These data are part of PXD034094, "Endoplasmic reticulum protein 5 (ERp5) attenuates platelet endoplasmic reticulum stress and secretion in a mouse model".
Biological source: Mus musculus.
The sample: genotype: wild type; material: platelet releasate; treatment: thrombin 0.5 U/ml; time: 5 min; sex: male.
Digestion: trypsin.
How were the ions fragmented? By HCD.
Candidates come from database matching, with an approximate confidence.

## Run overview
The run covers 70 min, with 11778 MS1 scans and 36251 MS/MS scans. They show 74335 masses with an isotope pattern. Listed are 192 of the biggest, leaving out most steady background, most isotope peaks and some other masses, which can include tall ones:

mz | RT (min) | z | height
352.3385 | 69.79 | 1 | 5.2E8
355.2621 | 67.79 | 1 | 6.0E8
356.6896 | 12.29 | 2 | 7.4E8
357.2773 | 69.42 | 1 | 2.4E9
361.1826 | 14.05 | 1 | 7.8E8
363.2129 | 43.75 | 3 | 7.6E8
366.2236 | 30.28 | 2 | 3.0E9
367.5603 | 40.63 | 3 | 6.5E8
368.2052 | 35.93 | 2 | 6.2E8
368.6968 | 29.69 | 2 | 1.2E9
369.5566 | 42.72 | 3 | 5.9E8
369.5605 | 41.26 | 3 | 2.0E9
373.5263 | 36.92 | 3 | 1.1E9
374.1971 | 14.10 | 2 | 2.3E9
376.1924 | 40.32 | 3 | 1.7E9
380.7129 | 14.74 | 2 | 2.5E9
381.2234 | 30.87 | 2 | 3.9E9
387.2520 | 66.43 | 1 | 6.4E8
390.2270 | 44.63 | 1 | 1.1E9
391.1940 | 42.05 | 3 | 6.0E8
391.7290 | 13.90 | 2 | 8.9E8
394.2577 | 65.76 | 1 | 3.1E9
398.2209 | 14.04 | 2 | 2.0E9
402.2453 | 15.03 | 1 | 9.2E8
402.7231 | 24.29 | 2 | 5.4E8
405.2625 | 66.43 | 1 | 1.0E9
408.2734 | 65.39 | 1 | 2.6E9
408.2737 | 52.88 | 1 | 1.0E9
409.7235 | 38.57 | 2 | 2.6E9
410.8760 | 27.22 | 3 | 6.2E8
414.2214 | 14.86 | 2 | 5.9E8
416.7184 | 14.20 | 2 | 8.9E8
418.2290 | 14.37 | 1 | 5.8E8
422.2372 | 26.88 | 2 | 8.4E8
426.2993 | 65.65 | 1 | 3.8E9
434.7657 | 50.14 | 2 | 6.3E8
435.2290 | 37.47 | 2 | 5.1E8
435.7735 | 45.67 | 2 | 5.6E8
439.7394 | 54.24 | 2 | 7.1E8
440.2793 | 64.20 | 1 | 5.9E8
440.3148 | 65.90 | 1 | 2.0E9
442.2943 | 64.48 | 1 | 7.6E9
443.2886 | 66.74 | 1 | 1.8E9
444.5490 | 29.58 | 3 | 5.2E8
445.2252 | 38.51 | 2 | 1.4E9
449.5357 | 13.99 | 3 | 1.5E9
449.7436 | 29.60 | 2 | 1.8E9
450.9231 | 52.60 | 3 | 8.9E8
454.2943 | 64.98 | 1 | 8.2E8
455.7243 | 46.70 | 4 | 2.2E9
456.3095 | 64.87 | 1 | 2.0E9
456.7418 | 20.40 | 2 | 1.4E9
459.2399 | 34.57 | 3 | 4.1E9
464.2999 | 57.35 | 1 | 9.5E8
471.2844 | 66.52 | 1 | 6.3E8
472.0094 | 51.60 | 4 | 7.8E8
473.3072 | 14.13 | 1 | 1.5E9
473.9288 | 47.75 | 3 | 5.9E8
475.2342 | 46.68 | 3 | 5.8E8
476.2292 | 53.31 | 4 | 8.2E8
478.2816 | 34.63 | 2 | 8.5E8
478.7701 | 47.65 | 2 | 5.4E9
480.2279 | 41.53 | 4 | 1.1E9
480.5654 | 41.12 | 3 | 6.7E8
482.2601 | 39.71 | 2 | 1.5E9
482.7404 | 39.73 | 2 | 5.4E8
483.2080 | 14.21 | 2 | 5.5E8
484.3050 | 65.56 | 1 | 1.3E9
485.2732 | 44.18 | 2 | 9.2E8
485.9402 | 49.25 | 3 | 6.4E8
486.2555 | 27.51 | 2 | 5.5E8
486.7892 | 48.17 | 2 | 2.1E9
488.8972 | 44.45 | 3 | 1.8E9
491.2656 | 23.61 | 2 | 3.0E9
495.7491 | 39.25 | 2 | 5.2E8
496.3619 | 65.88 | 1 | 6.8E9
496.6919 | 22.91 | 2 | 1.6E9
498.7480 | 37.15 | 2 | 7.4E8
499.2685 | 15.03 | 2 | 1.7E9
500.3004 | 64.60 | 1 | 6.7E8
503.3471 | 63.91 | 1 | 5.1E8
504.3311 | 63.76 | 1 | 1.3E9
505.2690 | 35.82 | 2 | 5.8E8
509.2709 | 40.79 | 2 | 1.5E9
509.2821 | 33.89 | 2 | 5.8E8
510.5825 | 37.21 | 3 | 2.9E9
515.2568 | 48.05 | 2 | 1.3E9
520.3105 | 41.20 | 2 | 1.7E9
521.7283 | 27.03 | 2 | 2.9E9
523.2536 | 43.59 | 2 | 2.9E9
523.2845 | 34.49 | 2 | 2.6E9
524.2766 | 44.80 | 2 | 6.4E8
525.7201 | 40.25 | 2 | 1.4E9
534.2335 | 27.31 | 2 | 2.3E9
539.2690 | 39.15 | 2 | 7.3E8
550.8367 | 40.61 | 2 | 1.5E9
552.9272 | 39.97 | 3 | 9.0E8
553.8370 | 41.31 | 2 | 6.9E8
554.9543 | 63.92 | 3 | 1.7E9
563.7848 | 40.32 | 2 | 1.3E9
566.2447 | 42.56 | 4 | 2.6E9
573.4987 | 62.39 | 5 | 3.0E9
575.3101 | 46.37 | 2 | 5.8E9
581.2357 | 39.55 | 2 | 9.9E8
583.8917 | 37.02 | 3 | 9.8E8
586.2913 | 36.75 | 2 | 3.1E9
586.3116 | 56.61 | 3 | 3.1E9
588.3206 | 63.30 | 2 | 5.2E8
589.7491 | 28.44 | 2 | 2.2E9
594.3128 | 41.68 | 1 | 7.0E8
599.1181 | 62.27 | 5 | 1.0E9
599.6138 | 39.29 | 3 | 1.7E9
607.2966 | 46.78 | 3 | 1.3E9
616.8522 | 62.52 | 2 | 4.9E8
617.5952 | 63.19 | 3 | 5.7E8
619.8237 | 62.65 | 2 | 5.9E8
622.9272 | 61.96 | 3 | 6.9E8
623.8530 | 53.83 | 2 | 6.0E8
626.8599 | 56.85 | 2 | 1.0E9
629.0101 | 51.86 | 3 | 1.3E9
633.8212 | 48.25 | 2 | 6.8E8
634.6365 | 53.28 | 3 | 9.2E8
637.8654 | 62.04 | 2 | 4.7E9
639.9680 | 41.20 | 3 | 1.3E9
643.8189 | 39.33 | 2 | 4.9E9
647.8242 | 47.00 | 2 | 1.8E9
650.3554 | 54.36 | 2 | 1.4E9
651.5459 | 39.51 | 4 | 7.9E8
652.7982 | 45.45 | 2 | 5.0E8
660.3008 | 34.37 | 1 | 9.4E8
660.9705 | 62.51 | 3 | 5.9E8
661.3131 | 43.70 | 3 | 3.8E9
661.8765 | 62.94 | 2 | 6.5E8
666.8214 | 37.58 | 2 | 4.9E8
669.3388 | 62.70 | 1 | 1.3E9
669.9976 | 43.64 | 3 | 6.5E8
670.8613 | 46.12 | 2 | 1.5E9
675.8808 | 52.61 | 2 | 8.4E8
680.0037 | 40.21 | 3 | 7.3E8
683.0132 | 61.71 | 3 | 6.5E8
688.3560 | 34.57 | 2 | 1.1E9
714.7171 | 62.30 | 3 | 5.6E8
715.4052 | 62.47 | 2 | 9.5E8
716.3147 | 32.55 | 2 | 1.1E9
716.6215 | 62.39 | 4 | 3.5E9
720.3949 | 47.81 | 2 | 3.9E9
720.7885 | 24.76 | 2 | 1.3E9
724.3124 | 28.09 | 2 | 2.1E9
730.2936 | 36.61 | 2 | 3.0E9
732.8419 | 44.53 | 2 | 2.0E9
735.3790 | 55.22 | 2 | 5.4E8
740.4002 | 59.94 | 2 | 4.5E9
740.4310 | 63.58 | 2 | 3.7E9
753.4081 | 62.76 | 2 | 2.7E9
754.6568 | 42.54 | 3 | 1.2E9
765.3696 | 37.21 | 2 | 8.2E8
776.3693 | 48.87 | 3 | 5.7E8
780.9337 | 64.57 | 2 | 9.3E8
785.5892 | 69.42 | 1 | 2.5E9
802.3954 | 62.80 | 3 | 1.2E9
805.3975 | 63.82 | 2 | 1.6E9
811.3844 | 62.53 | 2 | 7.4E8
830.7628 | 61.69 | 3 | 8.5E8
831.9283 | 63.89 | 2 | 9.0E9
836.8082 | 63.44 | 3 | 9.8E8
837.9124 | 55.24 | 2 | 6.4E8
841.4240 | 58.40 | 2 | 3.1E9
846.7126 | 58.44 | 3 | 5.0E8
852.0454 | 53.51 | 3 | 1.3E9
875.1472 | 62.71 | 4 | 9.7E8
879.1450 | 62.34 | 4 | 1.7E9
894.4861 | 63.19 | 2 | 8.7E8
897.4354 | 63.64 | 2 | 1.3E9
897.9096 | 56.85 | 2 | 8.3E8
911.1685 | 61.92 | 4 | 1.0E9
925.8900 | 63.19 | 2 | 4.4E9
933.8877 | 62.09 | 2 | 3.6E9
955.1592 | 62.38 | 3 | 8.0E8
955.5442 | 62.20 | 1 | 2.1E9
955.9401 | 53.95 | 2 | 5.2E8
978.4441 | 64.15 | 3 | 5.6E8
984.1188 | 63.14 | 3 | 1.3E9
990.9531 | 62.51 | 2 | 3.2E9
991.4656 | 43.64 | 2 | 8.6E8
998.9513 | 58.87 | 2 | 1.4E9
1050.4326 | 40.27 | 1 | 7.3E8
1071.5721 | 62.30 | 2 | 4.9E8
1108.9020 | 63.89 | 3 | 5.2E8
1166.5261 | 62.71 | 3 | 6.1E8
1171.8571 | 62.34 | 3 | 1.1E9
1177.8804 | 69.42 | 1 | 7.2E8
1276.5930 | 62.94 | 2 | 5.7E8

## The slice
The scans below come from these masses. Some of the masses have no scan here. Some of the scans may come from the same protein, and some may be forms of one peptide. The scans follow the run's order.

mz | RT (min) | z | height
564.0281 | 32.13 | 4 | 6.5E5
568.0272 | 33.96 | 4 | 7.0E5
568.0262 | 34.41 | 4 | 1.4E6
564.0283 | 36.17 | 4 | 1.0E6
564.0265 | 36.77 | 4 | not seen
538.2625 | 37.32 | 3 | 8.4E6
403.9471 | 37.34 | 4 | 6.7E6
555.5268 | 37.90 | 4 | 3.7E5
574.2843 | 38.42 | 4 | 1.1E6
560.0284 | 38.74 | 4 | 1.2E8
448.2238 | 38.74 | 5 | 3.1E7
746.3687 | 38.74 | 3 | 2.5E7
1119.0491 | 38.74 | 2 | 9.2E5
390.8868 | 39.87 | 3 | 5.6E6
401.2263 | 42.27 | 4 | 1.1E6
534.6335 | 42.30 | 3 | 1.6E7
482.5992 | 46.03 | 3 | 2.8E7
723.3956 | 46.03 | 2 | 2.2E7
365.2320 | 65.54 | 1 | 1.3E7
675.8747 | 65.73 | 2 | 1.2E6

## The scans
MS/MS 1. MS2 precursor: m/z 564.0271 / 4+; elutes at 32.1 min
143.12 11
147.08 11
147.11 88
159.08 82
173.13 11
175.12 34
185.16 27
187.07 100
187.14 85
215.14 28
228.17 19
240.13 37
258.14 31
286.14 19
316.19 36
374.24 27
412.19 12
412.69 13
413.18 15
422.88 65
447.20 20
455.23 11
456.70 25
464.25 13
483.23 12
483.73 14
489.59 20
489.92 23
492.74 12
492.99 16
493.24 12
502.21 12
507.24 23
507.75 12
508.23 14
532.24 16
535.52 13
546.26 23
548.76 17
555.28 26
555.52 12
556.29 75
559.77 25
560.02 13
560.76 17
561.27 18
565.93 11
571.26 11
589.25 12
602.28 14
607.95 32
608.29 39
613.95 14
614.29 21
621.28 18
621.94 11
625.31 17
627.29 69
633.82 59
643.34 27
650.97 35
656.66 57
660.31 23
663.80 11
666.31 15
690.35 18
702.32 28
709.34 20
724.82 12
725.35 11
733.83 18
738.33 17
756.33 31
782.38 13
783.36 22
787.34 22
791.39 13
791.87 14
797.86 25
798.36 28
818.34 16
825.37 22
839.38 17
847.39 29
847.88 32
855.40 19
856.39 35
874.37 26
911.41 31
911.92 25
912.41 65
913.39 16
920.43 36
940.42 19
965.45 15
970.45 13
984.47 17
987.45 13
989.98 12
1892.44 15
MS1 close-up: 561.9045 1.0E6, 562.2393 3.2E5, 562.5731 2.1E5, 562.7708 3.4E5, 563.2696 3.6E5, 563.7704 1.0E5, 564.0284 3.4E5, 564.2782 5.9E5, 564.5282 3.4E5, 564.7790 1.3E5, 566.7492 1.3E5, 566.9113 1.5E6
Peak labels: 147.11 (y1 +K); 374.24 (y3 +VQ); 643.34 (y6 +PGD); 464.25 (y8++ +QR); 633.82 (y10++ +HW[+15.9949]); 422.88 (y10+++); 489.59 (y12+++ +SL); 791.39 (y13++ +D); 920.43 (y15++ +EE); 613.95 (y15+++); 984.47 (y16++ +K); 656.66 (y16+++); 492.74 (y16++++); 187.07 (b2 +DA); 286.14 (b3 +V); 787.34 (b7); 874.37 (b8 +S); 987.45 (b9 +L); 663.80 (b11++ +HW[+15.9949]); 940.42 (b16++); 627.29 (b16+++); 989.98 (b17++ +V); 660.31 (b17+++); 556.29 (y9-H2O++); 625.31 (y10-NH3++); 782.38 (y13-H2O++); 847.39 (y14-NH3++); 911.92 (y15-NH3++); 970.45 (b9-NH3); 159.08 (a2); 258.14 (a3); 559.77 (precursor-NH3++++); 228.17 (int VK); 502.21 (int KEED); 489.92 (y12+++ isotope); 492.99 (y16++++ isotope); 493.24 (y16++++ 2nd isotope); 560.02 (precursor-NH3++++ isotope); 614.29 (y15+++ isotope)
Rank 1: DAVKEEDSLHW[+15.9949]QRPGDVQK, 65%; alternatively DAVKEEDSLH[+15.9949]WQRPGDVQK, 10%
These differ only in where the modification sits.
From: Pregnancy zone protein (Pzp, Q61838), if the peptide is right

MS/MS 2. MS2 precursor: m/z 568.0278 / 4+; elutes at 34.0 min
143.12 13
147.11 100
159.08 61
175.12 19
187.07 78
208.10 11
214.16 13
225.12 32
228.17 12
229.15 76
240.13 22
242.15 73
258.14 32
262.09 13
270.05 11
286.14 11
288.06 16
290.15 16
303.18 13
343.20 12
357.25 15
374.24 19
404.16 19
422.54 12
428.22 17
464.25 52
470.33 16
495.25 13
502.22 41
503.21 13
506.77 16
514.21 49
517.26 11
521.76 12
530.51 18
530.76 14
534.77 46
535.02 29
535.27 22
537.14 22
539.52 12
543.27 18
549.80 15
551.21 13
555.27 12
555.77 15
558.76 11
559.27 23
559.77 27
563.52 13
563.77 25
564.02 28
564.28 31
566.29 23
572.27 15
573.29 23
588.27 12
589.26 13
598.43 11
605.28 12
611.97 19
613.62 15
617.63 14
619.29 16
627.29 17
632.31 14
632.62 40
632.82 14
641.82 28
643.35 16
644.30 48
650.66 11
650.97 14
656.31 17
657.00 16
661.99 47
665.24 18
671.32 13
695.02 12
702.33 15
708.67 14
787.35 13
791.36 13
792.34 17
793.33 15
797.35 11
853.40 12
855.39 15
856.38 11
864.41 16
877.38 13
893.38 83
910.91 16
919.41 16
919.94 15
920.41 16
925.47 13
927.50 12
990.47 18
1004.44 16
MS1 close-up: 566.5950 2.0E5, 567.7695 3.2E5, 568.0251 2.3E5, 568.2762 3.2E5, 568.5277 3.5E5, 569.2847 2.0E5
Peak labels: 147.11 (y1 +K); 374.24 (y3 +VQ); 643.35 (y6 +PGD); 927.50 (y8 +QR); 464.25 (y8++); 573.29 (y9++ +W[+31.9898]); 641.82 (y10++ +H); 428.22 (y10+++); 619.29 (y15+++); 661.99 (y16+++ +K); 695.02 (y17+++ +V); 187.07 (b2 +DA); 286.14 (b3 +V); 787.35 (b7); 632.62 (b16+++); 564.28 (y9-H2O++); 855.39 (y14-NH3++); 853.40 (b14-H2O++); 159.08 (a2); 258.14 (a3); 563.52 (precursor-H2O++++); 563.77 (precursor-NH3++++); 564.02 (precursor-NH3++++ isotope)
Rank 1: DAVKEEDSLHW[+31.9898]QRPGDVQK, 90%
From: Pregnancy zone protein (Pzp, Q61838)

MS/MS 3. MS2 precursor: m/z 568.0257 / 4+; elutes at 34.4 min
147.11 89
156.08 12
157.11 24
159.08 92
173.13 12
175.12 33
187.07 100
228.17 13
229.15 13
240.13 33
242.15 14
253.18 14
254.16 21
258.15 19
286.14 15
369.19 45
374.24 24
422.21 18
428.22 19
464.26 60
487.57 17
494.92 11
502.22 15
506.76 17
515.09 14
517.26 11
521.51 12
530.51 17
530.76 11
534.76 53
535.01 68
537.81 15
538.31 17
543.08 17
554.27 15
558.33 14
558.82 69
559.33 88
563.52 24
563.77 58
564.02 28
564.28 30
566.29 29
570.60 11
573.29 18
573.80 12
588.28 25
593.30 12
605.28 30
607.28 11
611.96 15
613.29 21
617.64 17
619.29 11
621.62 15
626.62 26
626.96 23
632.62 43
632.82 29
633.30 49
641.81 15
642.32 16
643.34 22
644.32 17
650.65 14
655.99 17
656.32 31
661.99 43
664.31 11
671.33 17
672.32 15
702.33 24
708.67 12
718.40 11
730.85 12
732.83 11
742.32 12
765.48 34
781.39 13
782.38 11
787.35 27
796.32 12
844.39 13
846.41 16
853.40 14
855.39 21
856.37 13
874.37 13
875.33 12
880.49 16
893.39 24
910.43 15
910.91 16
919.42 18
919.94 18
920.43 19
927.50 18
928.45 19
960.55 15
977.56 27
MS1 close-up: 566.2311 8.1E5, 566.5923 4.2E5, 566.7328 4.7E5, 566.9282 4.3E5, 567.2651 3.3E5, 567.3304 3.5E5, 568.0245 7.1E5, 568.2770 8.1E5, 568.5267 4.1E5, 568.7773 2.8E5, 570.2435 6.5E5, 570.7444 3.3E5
Same precursor as scan 2 and at about the same time. Shared peaks include that scan's y6, y8, y8++, y9++, y10++, y10+++, y15+++ and y16+++.
Peak labels: 147.11 (y1 +K); 374.24 (y3 +VQ); 643.34 (y6 +PGD); 927.50 (y8 +QR); 464.26 (y8++); 573.29 (y9++ +W[+31.9898]); 641.81 (y10++ +H); 428.22 (y10+++); 494.92 (y12+++ +SL); 619.29 (y15+++ +EED); 661.99 (y16+++ +K); 521.51 (y17++++ +V); 187.07 (b2 +DA); 286.14 (b3 +V); 672.32 (b6 +KEE); 787.35 (b7 +D); 632.62 (b16+++); 564.28 (y9-H2O++); 632.82 (y10-H2O++); 633.30 (y10-NH3++); 855.39 (y14-NH3++); 919.42 (y15-H2O++); 856.37 (b8-H2O); 853.40 (b14-H2O++); 159.08 (a2); 258.15 (a3); 644.32 (a6); 563.52 (precursor-H2O++++); 563.77 (precursor-NH3++++); 564.02 (precursor-NH3++++ isotope); 642.32 (y10++ isotope)
Rank 1: DAVKEEDSLHW[+31.9898]QRPGDVQK, 90%
From: Pregnancy zone protein (Pzp, Q61838)

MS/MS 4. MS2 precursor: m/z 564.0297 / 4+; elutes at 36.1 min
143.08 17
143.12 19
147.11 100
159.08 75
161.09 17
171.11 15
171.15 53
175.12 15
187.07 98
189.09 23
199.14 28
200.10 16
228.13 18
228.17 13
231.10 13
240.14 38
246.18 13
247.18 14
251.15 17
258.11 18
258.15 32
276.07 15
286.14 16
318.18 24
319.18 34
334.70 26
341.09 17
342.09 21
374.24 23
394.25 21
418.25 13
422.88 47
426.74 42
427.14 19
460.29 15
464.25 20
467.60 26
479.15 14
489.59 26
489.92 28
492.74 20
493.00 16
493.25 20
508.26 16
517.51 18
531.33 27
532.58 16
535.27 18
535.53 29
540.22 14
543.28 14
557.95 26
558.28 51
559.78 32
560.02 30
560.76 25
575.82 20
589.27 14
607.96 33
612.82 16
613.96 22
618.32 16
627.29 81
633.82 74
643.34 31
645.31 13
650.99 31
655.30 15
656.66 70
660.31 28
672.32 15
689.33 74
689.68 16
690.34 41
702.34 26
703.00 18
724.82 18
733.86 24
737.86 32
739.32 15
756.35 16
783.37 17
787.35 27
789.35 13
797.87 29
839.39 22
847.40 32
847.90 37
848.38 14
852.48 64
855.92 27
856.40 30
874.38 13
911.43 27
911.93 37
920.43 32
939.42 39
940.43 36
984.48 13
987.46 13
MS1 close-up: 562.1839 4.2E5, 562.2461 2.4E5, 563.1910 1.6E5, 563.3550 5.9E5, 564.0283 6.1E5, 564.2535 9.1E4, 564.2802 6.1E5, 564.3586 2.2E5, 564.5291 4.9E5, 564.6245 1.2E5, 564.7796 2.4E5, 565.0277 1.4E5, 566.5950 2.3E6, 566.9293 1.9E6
Against scan 3, the neutral mass is about 15.98 Da lighter. The peaks in common include that scan's b2, b3, b6, b7, y1, y3, y6 and y8++. Moved by the same mass, divided by the ion's charge: scan 3's b16+++ to 627.29, y10++ to 633.82, y10+++ to 422.88, y12+++ to 489.59, y15+++ to 613.96.
Peak labels: 147.11 (y1 +K); 374.24 (y3 +VQ); 643.34 (y6 +PGD); 464.25 (y8++ +QR); 633.82 (y10++ +HW[+15.9949]); 422.88 (y10+++); 489.59 (y12+++ +SL); 855.92 (y14++ +ED); 920.43 (y15++ +E); 613.96 (y15+++); 984.48 (y16++ +K); 656.66 (y16+++); 492.74 (y16++++); 689.68 (y17+++ +V); 517.51 (y17++++); 535.27 (y18++++ +A); 187.07 (b2 +DA); 286.14 (b3 +V); 543.28 (b5 +KE); 672.32 (b6 +E); 787.35 (b7 +D); 874.38 (b8 +S); 987.46 (b9 +L); 940.43 (b16++); 627.29 (b16+++); 660.31 (b17+++ +V); 703.00 (b18+++ +Q); 847.40 (y14-NH3++); 911.43 (y15-H2O++); 911.93 (y15-NH3++); 655.30 (b6-NH3); 159.08 (a2); 258.15 (a3); 559.78 (precursor-NH3++++); 143.12 (int AV-CO); 171.11 (int AV); 228.13 (int VQ); 228.17 (int VK); 251.15 (int LH); 489.92 (y12+++ isotope); 493.00 (y16++++ isotope); 493.25 (y16++++ 2nd isotope); 535.53 (y18++++ isotope); 847.90 (y14-NH3++ isotope)
Rank 1: DAVKEEDSLHW[+15.9949]QRPGDVQK, 60%; alternatively DAVKEEDSLH[+15.9949]WQRPGDVQK, 10%
These differ only in where the modification sits.
From: Pregnancy zone protein (Pzp, Q61838), if the peptide is right

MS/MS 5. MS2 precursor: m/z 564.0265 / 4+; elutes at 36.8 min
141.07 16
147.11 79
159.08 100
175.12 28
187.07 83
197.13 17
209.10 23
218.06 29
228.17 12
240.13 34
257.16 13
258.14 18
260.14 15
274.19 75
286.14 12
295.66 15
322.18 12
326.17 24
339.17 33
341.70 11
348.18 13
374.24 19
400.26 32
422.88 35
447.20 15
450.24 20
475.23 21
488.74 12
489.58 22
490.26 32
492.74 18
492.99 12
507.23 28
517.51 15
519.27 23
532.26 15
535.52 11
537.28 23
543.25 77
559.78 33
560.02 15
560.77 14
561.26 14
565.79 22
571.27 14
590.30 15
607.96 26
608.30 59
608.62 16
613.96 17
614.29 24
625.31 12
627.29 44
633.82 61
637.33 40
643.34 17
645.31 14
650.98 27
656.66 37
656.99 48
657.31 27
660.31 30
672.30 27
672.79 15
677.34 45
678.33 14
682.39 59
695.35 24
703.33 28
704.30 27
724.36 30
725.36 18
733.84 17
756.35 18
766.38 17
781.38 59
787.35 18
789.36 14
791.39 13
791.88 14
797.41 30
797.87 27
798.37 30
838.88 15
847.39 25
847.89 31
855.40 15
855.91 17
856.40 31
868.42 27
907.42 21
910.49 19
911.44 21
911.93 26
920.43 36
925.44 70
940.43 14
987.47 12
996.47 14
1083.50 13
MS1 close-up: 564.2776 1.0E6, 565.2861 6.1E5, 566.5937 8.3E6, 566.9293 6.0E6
Peak labels: 147.11 (y1 +K); 374.24 (y3 +VQ); 643.34 (y6 +PGD); 633.82 (y10++); 422.88 (y10+++); 489.58 (y12+++ +SL); 791.39 (y13++ +D); 855.91 (y14++ +E); 920.43 (y15++ +E); 613.96 (y15+++); 656.66 (y16+++ +K); 492.74 (y16++++); 517.51 (y17++++ +V); 187.07 (b2 +DA); 286.14 (b3 +V); 787.35 (b7); 987.47 (b9 +SL); 940.43 (b16++); 627.29 (b16+++); 660.31 (b17+++ +V); 257.16 (y2-H2O); 625.31 (y10-NH3++); 725.36 (y12-NH3++); 847.39 (y14-NH3++); 911.93 (y15-NH3++); 159.08 (a2); 258.14 (a3); 559.78 (precursor-NH3++++); 492.99 (y16++++ isotope); 560.02 (precursor-NH3++++ isotope); 614.29 (y15+++ isotope); 656.99 (y16+++ isotope); 847.89 (y14-NH3++ isotope)
Rank 1: DAVKEEDSLHW[+15.9949]QRPGDVQK, 45%; alternatively DAVKEEDSLHWQRP[+15.9949]GDVQK, 20%; alternatively DAVKEEDSLH[+15.9949]WQRPGDVQK, 5%
These differ only in where the modification sits.
From: Pregnancy zone protein (Pzp, Q61838), if the peptide is right

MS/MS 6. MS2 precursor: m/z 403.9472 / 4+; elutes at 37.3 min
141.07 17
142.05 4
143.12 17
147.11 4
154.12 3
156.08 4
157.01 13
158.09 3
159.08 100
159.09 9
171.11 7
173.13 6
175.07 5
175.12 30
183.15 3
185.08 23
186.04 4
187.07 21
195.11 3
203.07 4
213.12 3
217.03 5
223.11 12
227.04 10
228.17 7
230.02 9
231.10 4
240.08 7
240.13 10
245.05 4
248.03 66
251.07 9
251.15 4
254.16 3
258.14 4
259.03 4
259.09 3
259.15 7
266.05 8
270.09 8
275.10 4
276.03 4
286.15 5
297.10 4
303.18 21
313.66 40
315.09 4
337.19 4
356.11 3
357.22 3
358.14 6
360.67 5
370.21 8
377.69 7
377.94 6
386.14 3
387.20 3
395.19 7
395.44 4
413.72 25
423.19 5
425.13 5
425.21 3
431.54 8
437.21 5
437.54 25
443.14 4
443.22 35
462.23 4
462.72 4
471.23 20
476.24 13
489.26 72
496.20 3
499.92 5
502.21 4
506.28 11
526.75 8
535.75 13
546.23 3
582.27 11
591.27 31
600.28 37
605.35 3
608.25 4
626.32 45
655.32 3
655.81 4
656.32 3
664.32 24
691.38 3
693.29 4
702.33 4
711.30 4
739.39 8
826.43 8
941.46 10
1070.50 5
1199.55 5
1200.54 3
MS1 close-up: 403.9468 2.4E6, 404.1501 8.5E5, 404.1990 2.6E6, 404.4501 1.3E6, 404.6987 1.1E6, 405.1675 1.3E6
Compared with scan 3, this peptide measures about 656.31 Da lighter. Recurring here: scan 3's b2. Shifted by that mass, divided by the ion's charge: that scan's y10++ to 313.66 (y4++ here), y16+++ to 443.22 (y10+++ here).
Peak labels: 175.12 (y1 +R); 303.18 (y2 +Q); 489.26 (y3 +W); 626.32 (y4 +H); 313.66 (y4++); 739.39 (y5 +L); 370.21 (y5++); 826.43 (y6 +S); 413.72 (y6++); 941.46 (y7 +D); 471.23 (y7++); 1070.50 (y8 +E); 535.75 (y8++); 1199.55 (y9 +E); 600.28 (y9++); 664.32 (y10++ +K); 443.22 (y10+++); 476.24 (y11+++ +V); 499.92 (y12+++ +A); 187.07 (b2 +DA); 655.81 (b11++); 437.54 (b11+++); 158.09 (y1-NH3); 462.23 (y7-H2O++); 462.72 (y7-NH3++); 526.75 (y8-H2O++); 591.27 (y9-H2O++); 655.32 (y10-H2O++); 159.08 (a2); 258.14 (a3); 143.12 (int AV-CO); 171.11 (int AV); 175.07 (int DS-CO); 203.07 (int DS); 228.17 (int VK); 231.10 (int EE-CO); 251.15 (int LH); 259.09 (int EE); 502.21 (int KEED); 159.09 (Imm-W)
Rank 1: DAVKEEDSLHWQR, 99%
From: Pregnancy zone protein (Pzp, Q61838)

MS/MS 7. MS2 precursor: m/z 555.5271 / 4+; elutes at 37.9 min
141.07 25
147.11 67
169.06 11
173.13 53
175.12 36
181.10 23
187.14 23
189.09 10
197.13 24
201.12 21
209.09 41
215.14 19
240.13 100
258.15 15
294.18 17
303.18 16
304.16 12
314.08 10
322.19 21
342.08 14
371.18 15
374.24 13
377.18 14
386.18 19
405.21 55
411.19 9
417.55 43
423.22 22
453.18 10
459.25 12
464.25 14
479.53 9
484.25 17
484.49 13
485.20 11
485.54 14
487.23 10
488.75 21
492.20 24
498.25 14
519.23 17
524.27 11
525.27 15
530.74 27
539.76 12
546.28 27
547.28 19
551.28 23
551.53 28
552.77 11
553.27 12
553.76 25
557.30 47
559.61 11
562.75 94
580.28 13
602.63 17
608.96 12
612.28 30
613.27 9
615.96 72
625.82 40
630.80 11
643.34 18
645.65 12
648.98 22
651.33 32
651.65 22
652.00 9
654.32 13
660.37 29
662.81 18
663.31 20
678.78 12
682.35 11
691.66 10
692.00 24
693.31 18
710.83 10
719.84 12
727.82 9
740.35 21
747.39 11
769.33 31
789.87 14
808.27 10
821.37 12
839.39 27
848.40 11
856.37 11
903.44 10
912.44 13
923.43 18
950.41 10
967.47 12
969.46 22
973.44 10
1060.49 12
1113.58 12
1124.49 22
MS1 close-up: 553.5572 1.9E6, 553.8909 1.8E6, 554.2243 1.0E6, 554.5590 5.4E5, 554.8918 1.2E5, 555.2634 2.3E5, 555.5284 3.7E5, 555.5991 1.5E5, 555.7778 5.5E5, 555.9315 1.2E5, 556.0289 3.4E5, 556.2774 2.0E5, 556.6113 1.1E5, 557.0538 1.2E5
Relative to scan 3, this peptide measures about 49.99 Da lighter. Shared peaks include scan 3's y1, y3, y6 and y8++. Shifted by that mass, divided by the ion's charge: that scan's b16+++ to 615.96.
Peak labels: 147.11 (y1 +K); 374.24 (y3 +VQ); 546.28 (y5 +GD); 643.34 (y6 +P); 464.25 (y8++ +QR); 1113.58 (y9 +W); 557.30 (y9++); 625.82 (y10++ +H); 417.55 (y10+++); 484.25 (y12+++ +SL); 912.44 (y15++ +EED); 651.33 (y16+++ +K); 488.75 (y16++++); 169.06 (b2 +D[-18.0106]A); 525.27 (b5 +VKE); 654.32 (b6 +E); 769.33 (b7 +D); 856.37 (b8 +S); 969.46 (b9 +L); 553.76 (b10++ +H); 710.83 (b12++ +WQ); 923.43 (b16++); 615.96 (b16+++); 648.98 (b17+++ +V); 691.66 (b18+++ +Q); 258.15 (y2-NH3); 903.44 (y15-H2O++); 967.47 (y16-H2O++); 141.07 (a2); 240.13 (a3); 551.28 (precursor-NH3++++); 551.53 (precursor-NH3++++ isotope); 692.00 (b18+++ isotope)
Rank 1: D[-18.0106]AVKEEDSLHWQRPGDVQK, 65%; alternatively DAVKE[-18.0106]EDSLHWQRPGDVQK, 10%; alternatively DAVKEE[-18.0106]DSLHWQRPGDVQK, 5%
These differ only in where the modification sits.
From: Pregnancy zone protein (Pzp, Q61838)

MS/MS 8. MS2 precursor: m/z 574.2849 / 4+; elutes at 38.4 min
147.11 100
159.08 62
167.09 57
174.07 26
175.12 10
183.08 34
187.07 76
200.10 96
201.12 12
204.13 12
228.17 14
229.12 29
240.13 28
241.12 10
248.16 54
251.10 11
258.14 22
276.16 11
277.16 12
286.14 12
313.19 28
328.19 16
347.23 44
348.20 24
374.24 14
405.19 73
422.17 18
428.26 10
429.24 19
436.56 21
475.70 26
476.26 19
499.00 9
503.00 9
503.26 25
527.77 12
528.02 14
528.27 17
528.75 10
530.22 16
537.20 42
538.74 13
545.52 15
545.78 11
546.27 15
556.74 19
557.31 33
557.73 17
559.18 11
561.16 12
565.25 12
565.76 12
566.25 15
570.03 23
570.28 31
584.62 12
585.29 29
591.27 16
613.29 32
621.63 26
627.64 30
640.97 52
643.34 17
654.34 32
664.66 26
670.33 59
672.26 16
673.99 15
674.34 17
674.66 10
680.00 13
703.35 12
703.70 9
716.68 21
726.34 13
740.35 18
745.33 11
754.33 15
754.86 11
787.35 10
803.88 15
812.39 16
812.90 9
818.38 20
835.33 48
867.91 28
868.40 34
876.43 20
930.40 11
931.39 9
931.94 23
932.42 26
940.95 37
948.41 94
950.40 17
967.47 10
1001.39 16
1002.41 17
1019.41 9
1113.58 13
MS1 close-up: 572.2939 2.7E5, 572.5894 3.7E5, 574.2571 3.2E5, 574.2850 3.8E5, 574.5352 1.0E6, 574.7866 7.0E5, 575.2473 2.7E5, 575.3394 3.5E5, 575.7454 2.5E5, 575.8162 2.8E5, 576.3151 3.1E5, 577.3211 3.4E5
Relative to scan 2, this peptide measures about 25.03 Da heavier. Recurring here: scan 2's b2, b3, b7, y1, y3 and y6. Moved by the same mass, divided by the ion's charge: that scan's b16+++ to 640.97, y10++ to 654.34, y10+++ to 436.56, y15+++ to 627.64, y16+++ to 670.33.
Peak labels: 147.11 (y1 +K); 374.24 (y3 +VQ); 643.34 (y6 +PGD); 1113.58 (y9 +WQR); 654.34 (y10++ +H[+57.0215]); 436.56 (y10+++); 503.26 (y12+++ +SL); 876.43 (y14++ +ED); 584.62 (y14+++); 940.95 (y15++ +E); 627.64 (y15+++); 670.33 (y16+++ +K); 503.00 (y16++++); 703.35 (y17+++ +V); 527.77 (y17++++); 545.52 (y18++++ +A); 187.07 (b2 +DA); 286.14 (b3 +V); 787.35 (b7); 591.27 (b10++ +SLH[+57.0215]); 640.97 (b16+++); 673.99 (b17+++ +V); 716.68 (b18+++ +Q); 867.91 (y14-NH3++); 931.94 (y15-H2O++); 159.08 (a2); 258.14 (a3); 570.03 (precursor-NH3++++); 528.02 (y17++++ isotope); 528.27 (y17++++ 2nd isotope); 545.78 (y18++++ isotope); 570.28 (precursor-NH3++++ isotope)
Rank 1: DAVKEEDSLH[+57.0215]WQRPGDVQK, 75%
From: Pregnancy zone protein (Pzp, Q61838), if the peptide is right

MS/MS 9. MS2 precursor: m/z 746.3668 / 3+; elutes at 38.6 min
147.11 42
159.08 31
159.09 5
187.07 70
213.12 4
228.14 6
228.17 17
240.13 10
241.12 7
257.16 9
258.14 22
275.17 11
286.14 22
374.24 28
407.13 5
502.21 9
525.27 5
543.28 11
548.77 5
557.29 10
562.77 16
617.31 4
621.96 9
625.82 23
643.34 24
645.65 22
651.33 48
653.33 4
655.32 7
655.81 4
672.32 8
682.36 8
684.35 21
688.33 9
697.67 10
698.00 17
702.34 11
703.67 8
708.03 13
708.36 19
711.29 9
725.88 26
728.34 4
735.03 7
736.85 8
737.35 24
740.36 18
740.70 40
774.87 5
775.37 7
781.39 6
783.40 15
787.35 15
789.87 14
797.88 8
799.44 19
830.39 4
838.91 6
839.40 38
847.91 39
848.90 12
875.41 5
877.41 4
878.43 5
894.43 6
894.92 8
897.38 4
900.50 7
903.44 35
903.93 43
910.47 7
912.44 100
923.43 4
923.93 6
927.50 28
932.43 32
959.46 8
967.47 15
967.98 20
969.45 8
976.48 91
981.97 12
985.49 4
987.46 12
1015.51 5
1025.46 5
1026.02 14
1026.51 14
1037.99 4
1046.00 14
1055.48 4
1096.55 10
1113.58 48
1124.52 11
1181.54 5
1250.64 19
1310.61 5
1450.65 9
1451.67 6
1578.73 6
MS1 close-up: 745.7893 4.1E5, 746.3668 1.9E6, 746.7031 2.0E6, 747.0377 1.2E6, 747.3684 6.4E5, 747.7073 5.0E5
Relative to scan 3, this peptide measures about 32.00 Da lighter. The peaks in common include scan 3's b2, b3, b6, b7, y1, y3, y6 and y8. Moved by the same mass, divided by the ion's charge: scan 3's y9++ to 557.29, y10++ to 625.82, y16+++ to 651.33.
Peak labels: 147.11 (y1 +K); 275.17 (y2 +Q); 374.24 (y3 +V); 643.34 (y6 +PGD); 799.44 (y7 +R); 927.50 (y8 +Q); 1113.58 (y9 +W); 557.29 (y9++); 1250.64 (y10 +H); 625.82 (y10++); 682.36 (y11++ +L); 725.88 (y12++ +S); 783.40 (y13++ +D); 847.91 (y14++ +E); 912.44 (y15++ +E); 976.48 (y16++ +K); 651.33 (y16+++); 1026.02 (y17++ +V); 684.35 (y17+++); 708.03 (y18+++ +A); 187.07 (b2 +DA); 286.14 (b3 +V); 543.28 (b5 +KE); 672.32 (b6 +E); 787.35 (b7 +D); 987.46 (b9 +SL); 1124.52 (b10 +H); 562.77 (b10++); 655.81 (b11++ +W); 797.88 (b13++ +QR); 932.43 (b16++ +PGD); 981.97 (b17++ +V); 1046.00 (b18++ +Q); 257.16 (y2-H2O); 910.47 (y8-NH3); 1096.55 (y9-NH3); 617.31 (y10-NH3++); 838.91 (y14-H2O++); 839.40 (y14-NH3++); 903.44 (y15-H2O++); 903.93 (y15-NH3++); 967.47 (y16-H2O++); 967.98 (y16-NH3++); 525.27 (b5-H2O); 969.45 (b9-H2O); 923.43 (b16-H2O++); 923.93 (b16-NH3++); 159.08 (a2); 258.14 (a3); 740.36 (precursor-H2O+++); 740.70 (precursor-NH3+++); 228.14 (int VQ); 228.17 (int VK); 502.21 (int KEED); 159.09 (Imm-W); 708.36 (y18+++ isotope)
Rank 1: DAVKEEDSLHWQRPGDVQK, 99%
From: Pregnancy zone protein (Pzp, Q61838)

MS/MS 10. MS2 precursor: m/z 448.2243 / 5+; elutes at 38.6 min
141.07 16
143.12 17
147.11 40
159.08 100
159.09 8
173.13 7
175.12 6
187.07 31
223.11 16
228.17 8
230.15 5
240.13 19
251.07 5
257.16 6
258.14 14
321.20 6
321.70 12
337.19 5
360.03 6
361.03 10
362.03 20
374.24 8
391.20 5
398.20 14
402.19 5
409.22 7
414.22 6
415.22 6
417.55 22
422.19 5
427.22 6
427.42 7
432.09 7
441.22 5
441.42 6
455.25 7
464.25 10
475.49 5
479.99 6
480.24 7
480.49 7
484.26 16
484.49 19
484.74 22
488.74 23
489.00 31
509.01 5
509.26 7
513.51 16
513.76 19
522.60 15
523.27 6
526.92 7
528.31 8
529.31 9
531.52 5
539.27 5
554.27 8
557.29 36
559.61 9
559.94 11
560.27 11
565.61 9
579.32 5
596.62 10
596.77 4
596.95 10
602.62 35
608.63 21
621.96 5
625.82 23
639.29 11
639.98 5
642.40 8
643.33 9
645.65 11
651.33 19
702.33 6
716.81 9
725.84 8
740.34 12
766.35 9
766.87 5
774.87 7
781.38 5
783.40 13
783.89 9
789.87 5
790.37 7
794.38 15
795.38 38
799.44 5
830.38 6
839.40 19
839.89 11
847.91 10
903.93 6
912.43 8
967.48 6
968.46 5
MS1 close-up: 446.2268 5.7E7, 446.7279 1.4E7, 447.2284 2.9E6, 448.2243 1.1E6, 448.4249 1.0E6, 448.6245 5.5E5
The same neutral mass as scan 9, in a different charge state and at about the same time. Shared peaks include that scan's y6, y7, y9++, y10++, y13++, y14++, y15++ and y16+++.
Peak labels: 147.11 (y1 +K); 374.24 (y3 +VQ); 643.33 (y6 +PGD); 799.44 (y7 +R); 464.25 (y8++ +Q); 557.29 (y9++ +W); 625.82 (y10++ +H); 417.55 (y10+++); 455.25 (y11+++ +L); 484.26 (y12+++ +S); 783.40 (y13++ +D); 522.60 (y13+++); 847.91 (y14++ +E); 565.61 (y14+++); 912.43 (y15++ +E); 608.63 (y15+++); 651.33 (y16+++ +K); 391.20 (y16^5); 187.07 (b2 +DA); 621.96 (b16+++); 257.16 (y2-H2O); 774.87 (y13-NH3++); 839.40 (y14-NH3++); 903.93 (y15-NH3++); 967.48 (y16-H2O++); 159.08 (a2); 258.14 (a3); 159.09 (Imm-W)
Rank 1: DAVKEEDSLHWQRPGDVQK, 99%
From: Pregnancy zone protein (Pzp, Q61838)

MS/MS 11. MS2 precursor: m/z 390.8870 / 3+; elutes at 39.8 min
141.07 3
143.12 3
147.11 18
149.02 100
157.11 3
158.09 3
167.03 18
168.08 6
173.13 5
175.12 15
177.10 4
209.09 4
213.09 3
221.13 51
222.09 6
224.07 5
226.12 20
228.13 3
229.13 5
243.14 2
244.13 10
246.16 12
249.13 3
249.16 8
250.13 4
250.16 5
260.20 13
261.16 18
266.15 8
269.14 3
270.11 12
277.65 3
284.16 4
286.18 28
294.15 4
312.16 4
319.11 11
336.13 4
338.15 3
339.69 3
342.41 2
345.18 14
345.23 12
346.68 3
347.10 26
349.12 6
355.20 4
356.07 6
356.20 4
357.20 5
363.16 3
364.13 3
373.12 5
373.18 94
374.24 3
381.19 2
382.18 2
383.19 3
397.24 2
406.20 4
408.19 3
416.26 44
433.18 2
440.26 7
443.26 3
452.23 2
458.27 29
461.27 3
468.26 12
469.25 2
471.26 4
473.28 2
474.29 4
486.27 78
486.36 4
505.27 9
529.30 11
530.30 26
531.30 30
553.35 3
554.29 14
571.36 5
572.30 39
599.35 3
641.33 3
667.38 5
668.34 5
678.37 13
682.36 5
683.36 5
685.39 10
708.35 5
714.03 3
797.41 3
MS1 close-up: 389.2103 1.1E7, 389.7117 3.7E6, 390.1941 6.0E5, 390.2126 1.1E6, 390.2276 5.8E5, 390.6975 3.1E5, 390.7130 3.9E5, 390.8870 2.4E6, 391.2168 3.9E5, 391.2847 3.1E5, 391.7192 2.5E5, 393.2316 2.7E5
Peak labels: 147.11 (y1 +K); 261.16 (y2 +N); 374.24 (y3 +L); 461.27 (y4 +S); 572.30 (y5 +E[-18.0106]); 685.39 (y6 +L); 373.18 (b3 +RSE); 486.27 (b4 +L); 599.35 (b5 +L); 797.41 (b7 +E[-18.0106]S); 443.26 (y4-H2O); 554.29 (y5-H2O); 277.65 (y5-H2O++); 667.38 (y6-H2O); 468.26 (b4-H2O); 458.27 (a4); 571.36 (a5); 294.15 (int LE[-18.0106]S-H2O); 312.16 (int LE[-18.0106]S)
Rank 1: RSELLE[-18.0106]SLNK, 70%; alternatively RSELLES[-18.0106]LNK, 15%
These differ only in where the modification sits.
From: Pregnancy zone protein (Pzp, Q61838)

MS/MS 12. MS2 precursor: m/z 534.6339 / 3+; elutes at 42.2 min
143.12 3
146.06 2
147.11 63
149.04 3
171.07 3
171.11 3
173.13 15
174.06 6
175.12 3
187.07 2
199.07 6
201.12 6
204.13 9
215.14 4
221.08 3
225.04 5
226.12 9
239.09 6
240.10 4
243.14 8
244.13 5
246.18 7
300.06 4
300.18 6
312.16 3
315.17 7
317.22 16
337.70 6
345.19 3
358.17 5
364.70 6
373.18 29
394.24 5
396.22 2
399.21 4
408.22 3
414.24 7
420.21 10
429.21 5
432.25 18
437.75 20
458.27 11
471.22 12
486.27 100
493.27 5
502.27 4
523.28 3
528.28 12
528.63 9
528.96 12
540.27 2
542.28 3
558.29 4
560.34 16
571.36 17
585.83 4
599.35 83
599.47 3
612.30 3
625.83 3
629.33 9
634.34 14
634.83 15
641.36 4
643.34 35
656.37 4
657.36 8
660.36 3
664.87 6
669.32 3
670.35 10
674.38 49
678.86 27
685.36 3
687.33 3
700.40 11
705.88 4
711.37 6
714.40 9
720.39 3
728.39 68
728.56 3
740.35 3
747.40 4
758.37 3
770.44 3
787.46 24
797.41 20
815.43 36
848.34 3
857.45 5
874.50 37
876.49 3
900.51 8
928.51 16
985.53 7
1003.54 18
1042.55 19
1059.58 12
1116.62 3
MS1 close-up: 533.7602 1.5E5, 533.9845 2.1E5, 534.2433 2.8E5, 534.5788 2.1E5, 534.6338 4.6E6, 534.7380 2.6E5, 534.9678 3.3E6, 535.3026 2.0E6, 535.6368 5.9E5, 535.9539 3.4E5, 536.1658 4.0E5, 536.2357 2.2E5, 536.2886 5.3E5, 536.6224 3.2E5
Peak labels: 147.11 (y1 +K); 246.18 (y2 +V); 317.22 (y3 +A); 432.25 (y4 +D); 560.34 (y5 +K); 674.38 (y6 +N); 337.70 (y6++); 787.46 (y7 +L); 394.24 (y7++); 874.50 (y8 +S); 437.75 (y8++); 1003.54 (y9 +E); 502.27 (y9++); 1116.62 (y10 +L); 373.18 (b3 +RSE); 486.27 (b4 +L); 599.35 (b5 +L); 300.18 (b5++); 728.39 (b6 +E); 364.70 (b6++); 815.43 (b7 +S); 408.22 (b7++); 928.51 (b8 +L); 1042.55 (b9 +N); 585.83 (b10++ +K); 643.34 (b11++ +D); 678.86 (b12++ +A); 414.24 (y4-H2O); 656.37 (y6-H2O); 657.36 (y6-NH3); 770.44 (y7-NH3); 985.53 (y9-H2O); 493.27 (y9-H2O++); 711.37 (b6-NH3); 797.41 (b7-H2O); 399.21 (b7-H2O++); 634.34 (b11-H2O++); 634.83 (b11-NH3++); 670.35 (b12-NH3++); 345.19 (a3); 458.27 (a4); 571.36 (a5); 700.40 (a6); 900.51 (a8); 528.63 (precursor-H2O+++); 528.96 (precursor-NH3+++); 143.12 (int AV-CO); 171.11 (int AV); 173.13 (int SL-CO); 187.07 (int DA); 201.12 (int SL); 243.14 (int NK); 244.13 (int KD); 315.17 (int SLN); 358.17 (int NKD); 429.21 (int NKDA)
Rank 1: RSELLESLNKDAVK, 99%
From: Pregnancy zone protein (Pzp, Q61838)

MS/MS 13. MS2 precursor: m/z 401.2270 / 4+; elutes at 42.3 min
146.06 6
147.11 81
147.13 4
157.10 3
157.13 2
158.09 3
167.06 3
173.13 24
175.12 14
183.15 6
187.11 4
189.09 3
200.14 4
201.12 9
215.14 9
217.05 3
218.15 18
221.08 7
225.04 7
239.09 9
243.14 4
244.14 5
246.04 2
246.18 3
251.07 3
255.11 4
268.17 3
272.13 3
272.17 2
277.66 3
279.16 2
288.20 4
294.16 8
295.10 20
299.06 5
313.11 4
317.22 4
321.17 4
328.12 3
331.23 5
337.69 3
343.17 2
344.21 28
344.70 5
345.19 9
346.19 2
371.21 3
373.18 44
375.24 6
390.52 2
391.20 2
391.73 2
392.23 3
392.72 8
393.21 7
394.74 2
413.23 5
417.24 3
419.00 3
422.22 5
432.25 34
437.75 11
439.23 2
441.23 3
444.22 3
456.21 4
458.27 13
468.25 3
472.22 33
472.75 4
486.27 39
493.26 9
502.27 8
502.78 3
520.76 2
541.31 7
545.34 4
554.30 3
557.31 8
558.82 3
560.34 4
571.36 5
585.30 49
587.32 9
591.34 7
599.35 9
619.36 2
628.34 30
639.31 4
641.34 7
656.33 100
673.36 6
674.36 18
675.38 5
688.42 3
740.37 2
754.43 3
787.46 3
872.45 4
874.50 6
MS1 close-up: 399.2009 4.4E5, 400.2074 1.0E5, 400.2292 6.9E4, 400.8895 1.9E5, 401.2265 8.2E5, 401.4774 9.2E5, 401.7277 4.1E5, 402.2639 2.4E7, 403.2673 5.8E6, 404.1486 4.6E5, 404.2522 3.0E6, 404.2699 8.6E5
Same neutral mass as scan 12, in a different charge state and at about the same time. The peaks in common include scan 12's y2, y3, y5, y6++, y7, y8, y8++ and y9++.
Peak labels: 147.11 (y1 +K); 246.18 (y2 +V); 317.22 (y3 +A); 560.34 (y5 +KD); 337.69 (y6++ +N); 787.46 (y7 +L); 874.50 (y8 +S); 437.75 (y8++); 502.27 (y9++ +E); 558.82 (y10++ +L); 244.14 (b2 +RS); 373.18 (b3 +E); 486.27 (b4 +L); 599.35 (b5 +L); 493.26 (y9-H2O++); 468.25 (b4-H2O); 345.19 (a3); 458.27 (a4); 571.36 (a5)
Rank 1: RSELLESLNKDAVK, 99%
From: Pregnancy zone protein (Pzp, Q61838)

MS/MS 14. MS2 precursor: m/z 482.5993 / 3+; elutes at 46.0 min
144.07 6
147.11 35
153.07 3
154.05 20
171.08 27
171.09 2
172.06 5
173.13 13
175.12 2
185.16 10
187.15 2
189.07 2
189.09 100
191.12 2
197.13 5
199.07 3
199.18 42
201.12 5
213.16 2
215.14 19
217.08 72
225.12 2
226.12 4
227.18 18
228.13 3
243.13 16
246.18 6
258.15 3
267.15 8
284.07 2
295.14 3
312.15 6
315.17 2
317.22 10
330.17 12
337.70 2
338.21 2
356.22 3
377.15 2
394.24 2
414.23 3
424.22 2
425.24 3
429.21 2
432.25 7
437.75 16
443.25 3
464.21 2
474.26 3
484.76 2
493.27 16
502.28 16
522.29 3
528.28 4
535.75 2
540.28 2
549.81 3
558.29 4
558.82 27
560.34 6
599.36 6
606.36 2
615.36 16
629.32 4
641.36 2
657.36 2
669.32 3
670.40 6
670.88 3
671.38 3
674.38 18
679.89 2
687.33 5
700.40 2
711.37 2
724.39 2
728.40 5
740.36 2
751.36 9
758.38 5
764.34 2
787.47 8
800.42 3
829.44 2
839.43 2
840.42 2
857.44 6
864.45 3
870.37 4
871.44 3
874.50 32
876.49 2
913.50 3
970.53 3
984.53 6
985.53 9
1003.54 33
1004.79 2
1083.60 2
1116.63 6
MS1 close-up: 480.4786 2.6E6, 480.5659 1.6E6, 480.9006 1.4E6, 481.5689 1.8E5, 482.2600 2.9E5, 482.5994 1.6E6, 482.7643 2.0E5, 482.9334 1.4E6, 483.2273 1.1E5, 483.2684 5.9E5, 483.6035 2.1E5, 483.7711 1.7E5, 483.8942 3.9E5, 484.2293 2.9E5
Against scan 13, the neutral mass is about 156.10 Da lighter. Recurring here: that scan's y3, y5, y6++, y7, y8, y8++, y9++ and y10++. Moved by the same mass: that scan's b3 to 217.08 (b2 here), b4 to 330.17 (b3 here), b5 to 443.25 (b4 here).
Peak labels: 147.11 (y1 +K); 246.18 (y2 +V); 317.22 (y3 +A); 432.25 (y4 +D); 560.34 (y5 +K); 674.38 (y6 +N); 337.70 (y6++); 787.47 (y7 +L); 394.24 (y7++); 874.50 (y8 +S); 437.75 (y8++); 1003.54 (y9 +E); 502.28 (y9++); 1116.63 (y10 +L); 558.82 (y10++); 615.36 (y11++ +L); 679.89 (y12++ +E); 217.08 (b2 +SE); 330.17 (b3 +L); 443.25 (b4 +L); 414.23 (y4-H2O); 657.36 (y6-NH3); 985.53 (y9-H2O); 493.27 (y9-H2O++); 549.81 (y10-H2O++); 606.36 (y11-H2O++); 670.88 (y12-H2O++); 199.07 (b2-H2O); 312.15 (b3-H2O); 425.24 (b4-H2O); 189.09 (a2); 173.13 (int SL-CO); 199.18 (int LL-CO); 201.12 (int SL); 215.14 (int EL-CO); 225.12 (int EL-H2O); 227.18 (int LL); 228.13 (int LN); 243.13 (int EL); 315.17 (int SLN); 338.21 (int ELL-H2O); 356.22 (int ELL); 671.38 (y12-H2O++ isotope)
Rank 1: SELLESLNKDAVK, 99%
From: Pregnancy zone protein (Pzp, Q61838)

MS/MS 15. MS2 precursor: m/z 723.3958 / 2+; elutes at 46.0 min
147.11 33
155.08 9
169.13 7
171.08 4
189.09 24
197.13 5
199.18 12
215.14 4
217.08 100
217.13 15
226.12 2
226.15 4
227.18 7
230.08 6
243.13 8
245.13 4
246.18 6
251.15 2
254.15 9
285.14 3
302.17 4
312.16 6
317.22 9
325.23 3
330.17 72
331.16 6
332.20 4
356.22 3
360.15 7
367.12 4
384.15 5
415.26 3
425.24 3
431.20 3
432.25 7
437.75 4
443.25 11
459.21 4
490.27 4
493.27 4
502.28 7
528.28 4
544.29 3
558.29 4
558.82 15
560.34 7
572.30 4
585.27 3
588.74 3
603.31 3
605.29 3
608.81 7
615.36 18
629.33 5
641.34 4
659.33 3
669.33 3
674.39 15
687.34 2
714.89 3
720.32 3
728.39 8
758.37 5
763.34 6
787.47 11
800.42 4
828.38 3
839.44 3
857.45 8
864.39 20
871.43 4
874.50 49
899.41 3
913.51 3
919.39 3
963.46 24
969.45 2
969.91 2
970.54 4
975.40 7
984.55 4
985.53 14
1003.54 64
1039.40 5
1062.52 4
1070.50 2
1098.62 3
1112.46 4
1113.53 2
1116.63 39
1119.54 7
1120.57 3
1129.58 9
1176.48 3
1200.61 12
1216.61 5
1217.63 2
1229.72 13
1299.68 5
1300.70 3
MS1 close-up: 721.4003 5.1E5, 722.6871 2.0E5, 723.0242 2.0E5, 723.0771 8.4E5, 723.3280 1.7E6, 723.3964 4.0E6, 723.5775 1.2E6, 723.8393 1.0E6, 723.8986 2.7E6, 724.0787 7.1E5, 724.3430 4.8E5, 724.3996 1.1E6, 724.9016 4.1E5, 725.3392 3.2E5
The same neutral mass as scan 14, in a different charge state and at about the same time. Shared peaks include that scan's y7, y8, y8++, y9, y9++, y10, y10++ and y11++.
Peak labels: 147.11 (y1 +K); 246.18 (y2 +V); 317.22 (y3 +A); 432.25 (y4 +D); 560.34 (y5 +K); 674.39 (y6 +N); 787.47 (y7 +L); 874.50 (y8 +S); 437.75 (y8++); 1003.54 (y9 +E); 502.28 (y9++); 1116.63 (y10 +L); 558.82 (y10++); 1229.72 (y11 +L); 615.36 (y11++); 217.08 (b2 +SE); 330.17 (b3 +L); 443.25 (b4 +L); 572.30 (b5 +E); 659.33 (b6 +S); 1129.58 (b10); 1200.61 (b11 +A); 1299.68 (b12 +V); 985.53 (y9-H2O); 493.27 (y9-H2O++); 1098.62 (y10-H2O); 312.16 (b3-H2O); 425.24 (b4-H2O); 641.34 (b12-H2O++); 189.09 (a2); 302.17 (a3); 415.26 (a4); 714.89 (precursor-NH3++); 199.18 (int LL-CO); 215.14 (int EL-CO); 227.18 (int LL); 243.13 (int EL); 356.22 (int ELL)
Rank 1: SELLESLNKDAVK, 99%
From: Pregnancy zone protein (Pzp, Q61838)

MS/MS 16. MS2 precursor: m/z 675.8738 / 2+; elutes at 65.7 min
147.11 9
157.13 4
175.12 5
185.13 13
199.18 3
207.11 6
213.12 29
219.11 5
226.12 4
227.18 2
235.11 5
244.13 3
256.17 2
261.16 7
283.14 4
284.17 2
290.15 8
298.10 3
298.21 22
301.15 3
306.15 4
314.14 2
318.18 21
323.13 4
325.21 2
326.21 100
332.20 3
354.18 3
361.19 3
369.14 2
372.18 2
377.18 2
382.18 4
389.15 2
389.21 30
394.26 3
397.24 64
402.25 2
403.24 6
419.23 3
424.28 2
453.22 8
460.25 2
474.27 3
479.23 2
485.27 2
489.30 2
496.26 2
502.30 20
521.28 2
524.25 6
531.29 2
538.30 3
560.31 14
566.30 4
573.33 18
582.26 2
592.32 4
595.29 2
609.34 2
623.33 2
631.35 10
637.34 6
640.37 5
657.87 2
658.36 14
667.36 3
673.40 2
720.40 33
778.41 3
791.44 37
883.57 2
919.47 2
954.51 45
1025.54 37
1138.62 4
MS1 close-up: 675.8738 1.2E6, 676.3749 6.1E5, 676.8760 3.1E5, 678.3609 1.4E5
Peak labels: 147.11 (y1 +K); 261.16 (y2 +N); 318.18 (y3 +G); 389.21 (y4 +A); 502.30 (y5 +L); 573.33 (y6 +A); 720.40 (y7 +F); 791.44 (y8 +A); 954.51 (y9 +Y); 1025.54 (y10 +A); 1138.62 (y11 +L); 213.12 (b2 +[+27.9949]-AL); 326.21 (b3 +L); 397.24 (b4 +A); 560.31 (b5 +Y); 778.41 (b7 +AF); 244.13 (y2-NH3); 301.15 (y3-NH3); 485.27 (y5-NH3); 185.13 (a2); 298.21 (a3); 667.36 (precursor-NH3++); 199.18 (int LL-CO); 207.11 (int AY-CO); 219.11 (int AF); 227.18 (int LL); 235.11 (int AY); 256.17 (int ALA); 290.15 (int AFA); 306.15 (int AYA); 332.20 (int FAL); 382.18 (int YAF); 419.23 (int LAYA); 453.22 (int AYAF)
Rank 1: [+27.9949]-ALLAYAFALAGNK, 90%
From: Pregnancy zone protein (Pzp, Q61838)

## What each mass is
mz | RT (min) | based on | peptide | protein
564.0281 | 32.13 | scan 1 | DAVKEEDSLHW[+15.9949]QRPGDVQK (uncertain) | Pzp, if the peptide is right
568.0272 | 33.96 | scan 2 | DAVKEEDSLHW[+31.9898]QRPGDVQK | Pzp
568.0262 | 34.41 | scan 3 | DAVKEEDSLHW[+31.9898]QRPGDVQK | Pzp
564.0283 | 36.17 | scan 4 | DAVKEEDSLHW[+15.9949]QRPGDVQK (uncertain) | Pzp, if the peptide is right
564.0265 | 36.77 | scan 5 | DAVKEEDSLHW[+15.9949]QRPGDVQK (only a guess) | Pzp, if the peptide is right
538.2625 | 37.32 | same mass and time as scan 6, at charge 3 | DAVKEEDSLHWQR | Pzp
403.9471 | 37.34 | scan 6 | DAVKEEDSLHWQR | Pzp
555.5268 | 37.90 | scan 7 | D[-18.0106]AVKEEDSLHWQRPGDVQK (site uncertain) | Pzp
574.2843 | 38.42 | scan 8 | DAVKEEDSLH[+57.0215]WQRPGDVQK (uncertain) | Pzp, if the peptide is right
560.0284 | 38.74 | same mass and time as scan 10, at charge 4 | DAVKEEDSLHWQRPGDVQK | Pzp
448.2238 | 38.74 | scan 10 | DAVKEEDSLHWQRPGDVQK | Pzp
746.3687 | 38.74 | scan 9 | DAVKEEDSLHWQRPGDVQK | Pzp
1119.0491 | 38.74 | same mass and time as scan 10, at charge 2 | DAVKEEDSLHWQRPGDVQK | Pzp
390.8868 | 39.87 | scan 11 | RSELLE[-18.0106]SLNK (site uncertain) | Pzp
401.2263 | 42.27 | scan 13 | RSELLESLNKDAVK | Pzp
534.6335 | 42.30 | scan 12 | RSELLESLNKDAVK | Pzp
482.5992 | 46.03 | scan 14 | SELLESLNKDAVK | Pzp
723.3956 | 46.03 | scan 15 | SELLESLNKDAVK | Pzp
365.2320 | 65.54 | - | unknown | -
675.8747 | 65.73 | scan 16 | [+27.9949]-ALLAYAFALAGNK | Pzp

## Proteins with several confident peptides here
- Scans 2, 3, 6, 7, 9, 10, 11, 12, 13, 14, 15 and 16: 6 peptides of Pregnancy zone protein (Pzp, Q61838). These scans cover residues 1160-1172 and 1175-1203 of its 1495 residues. Scans 1, 4, 5 and 8 may belong here too.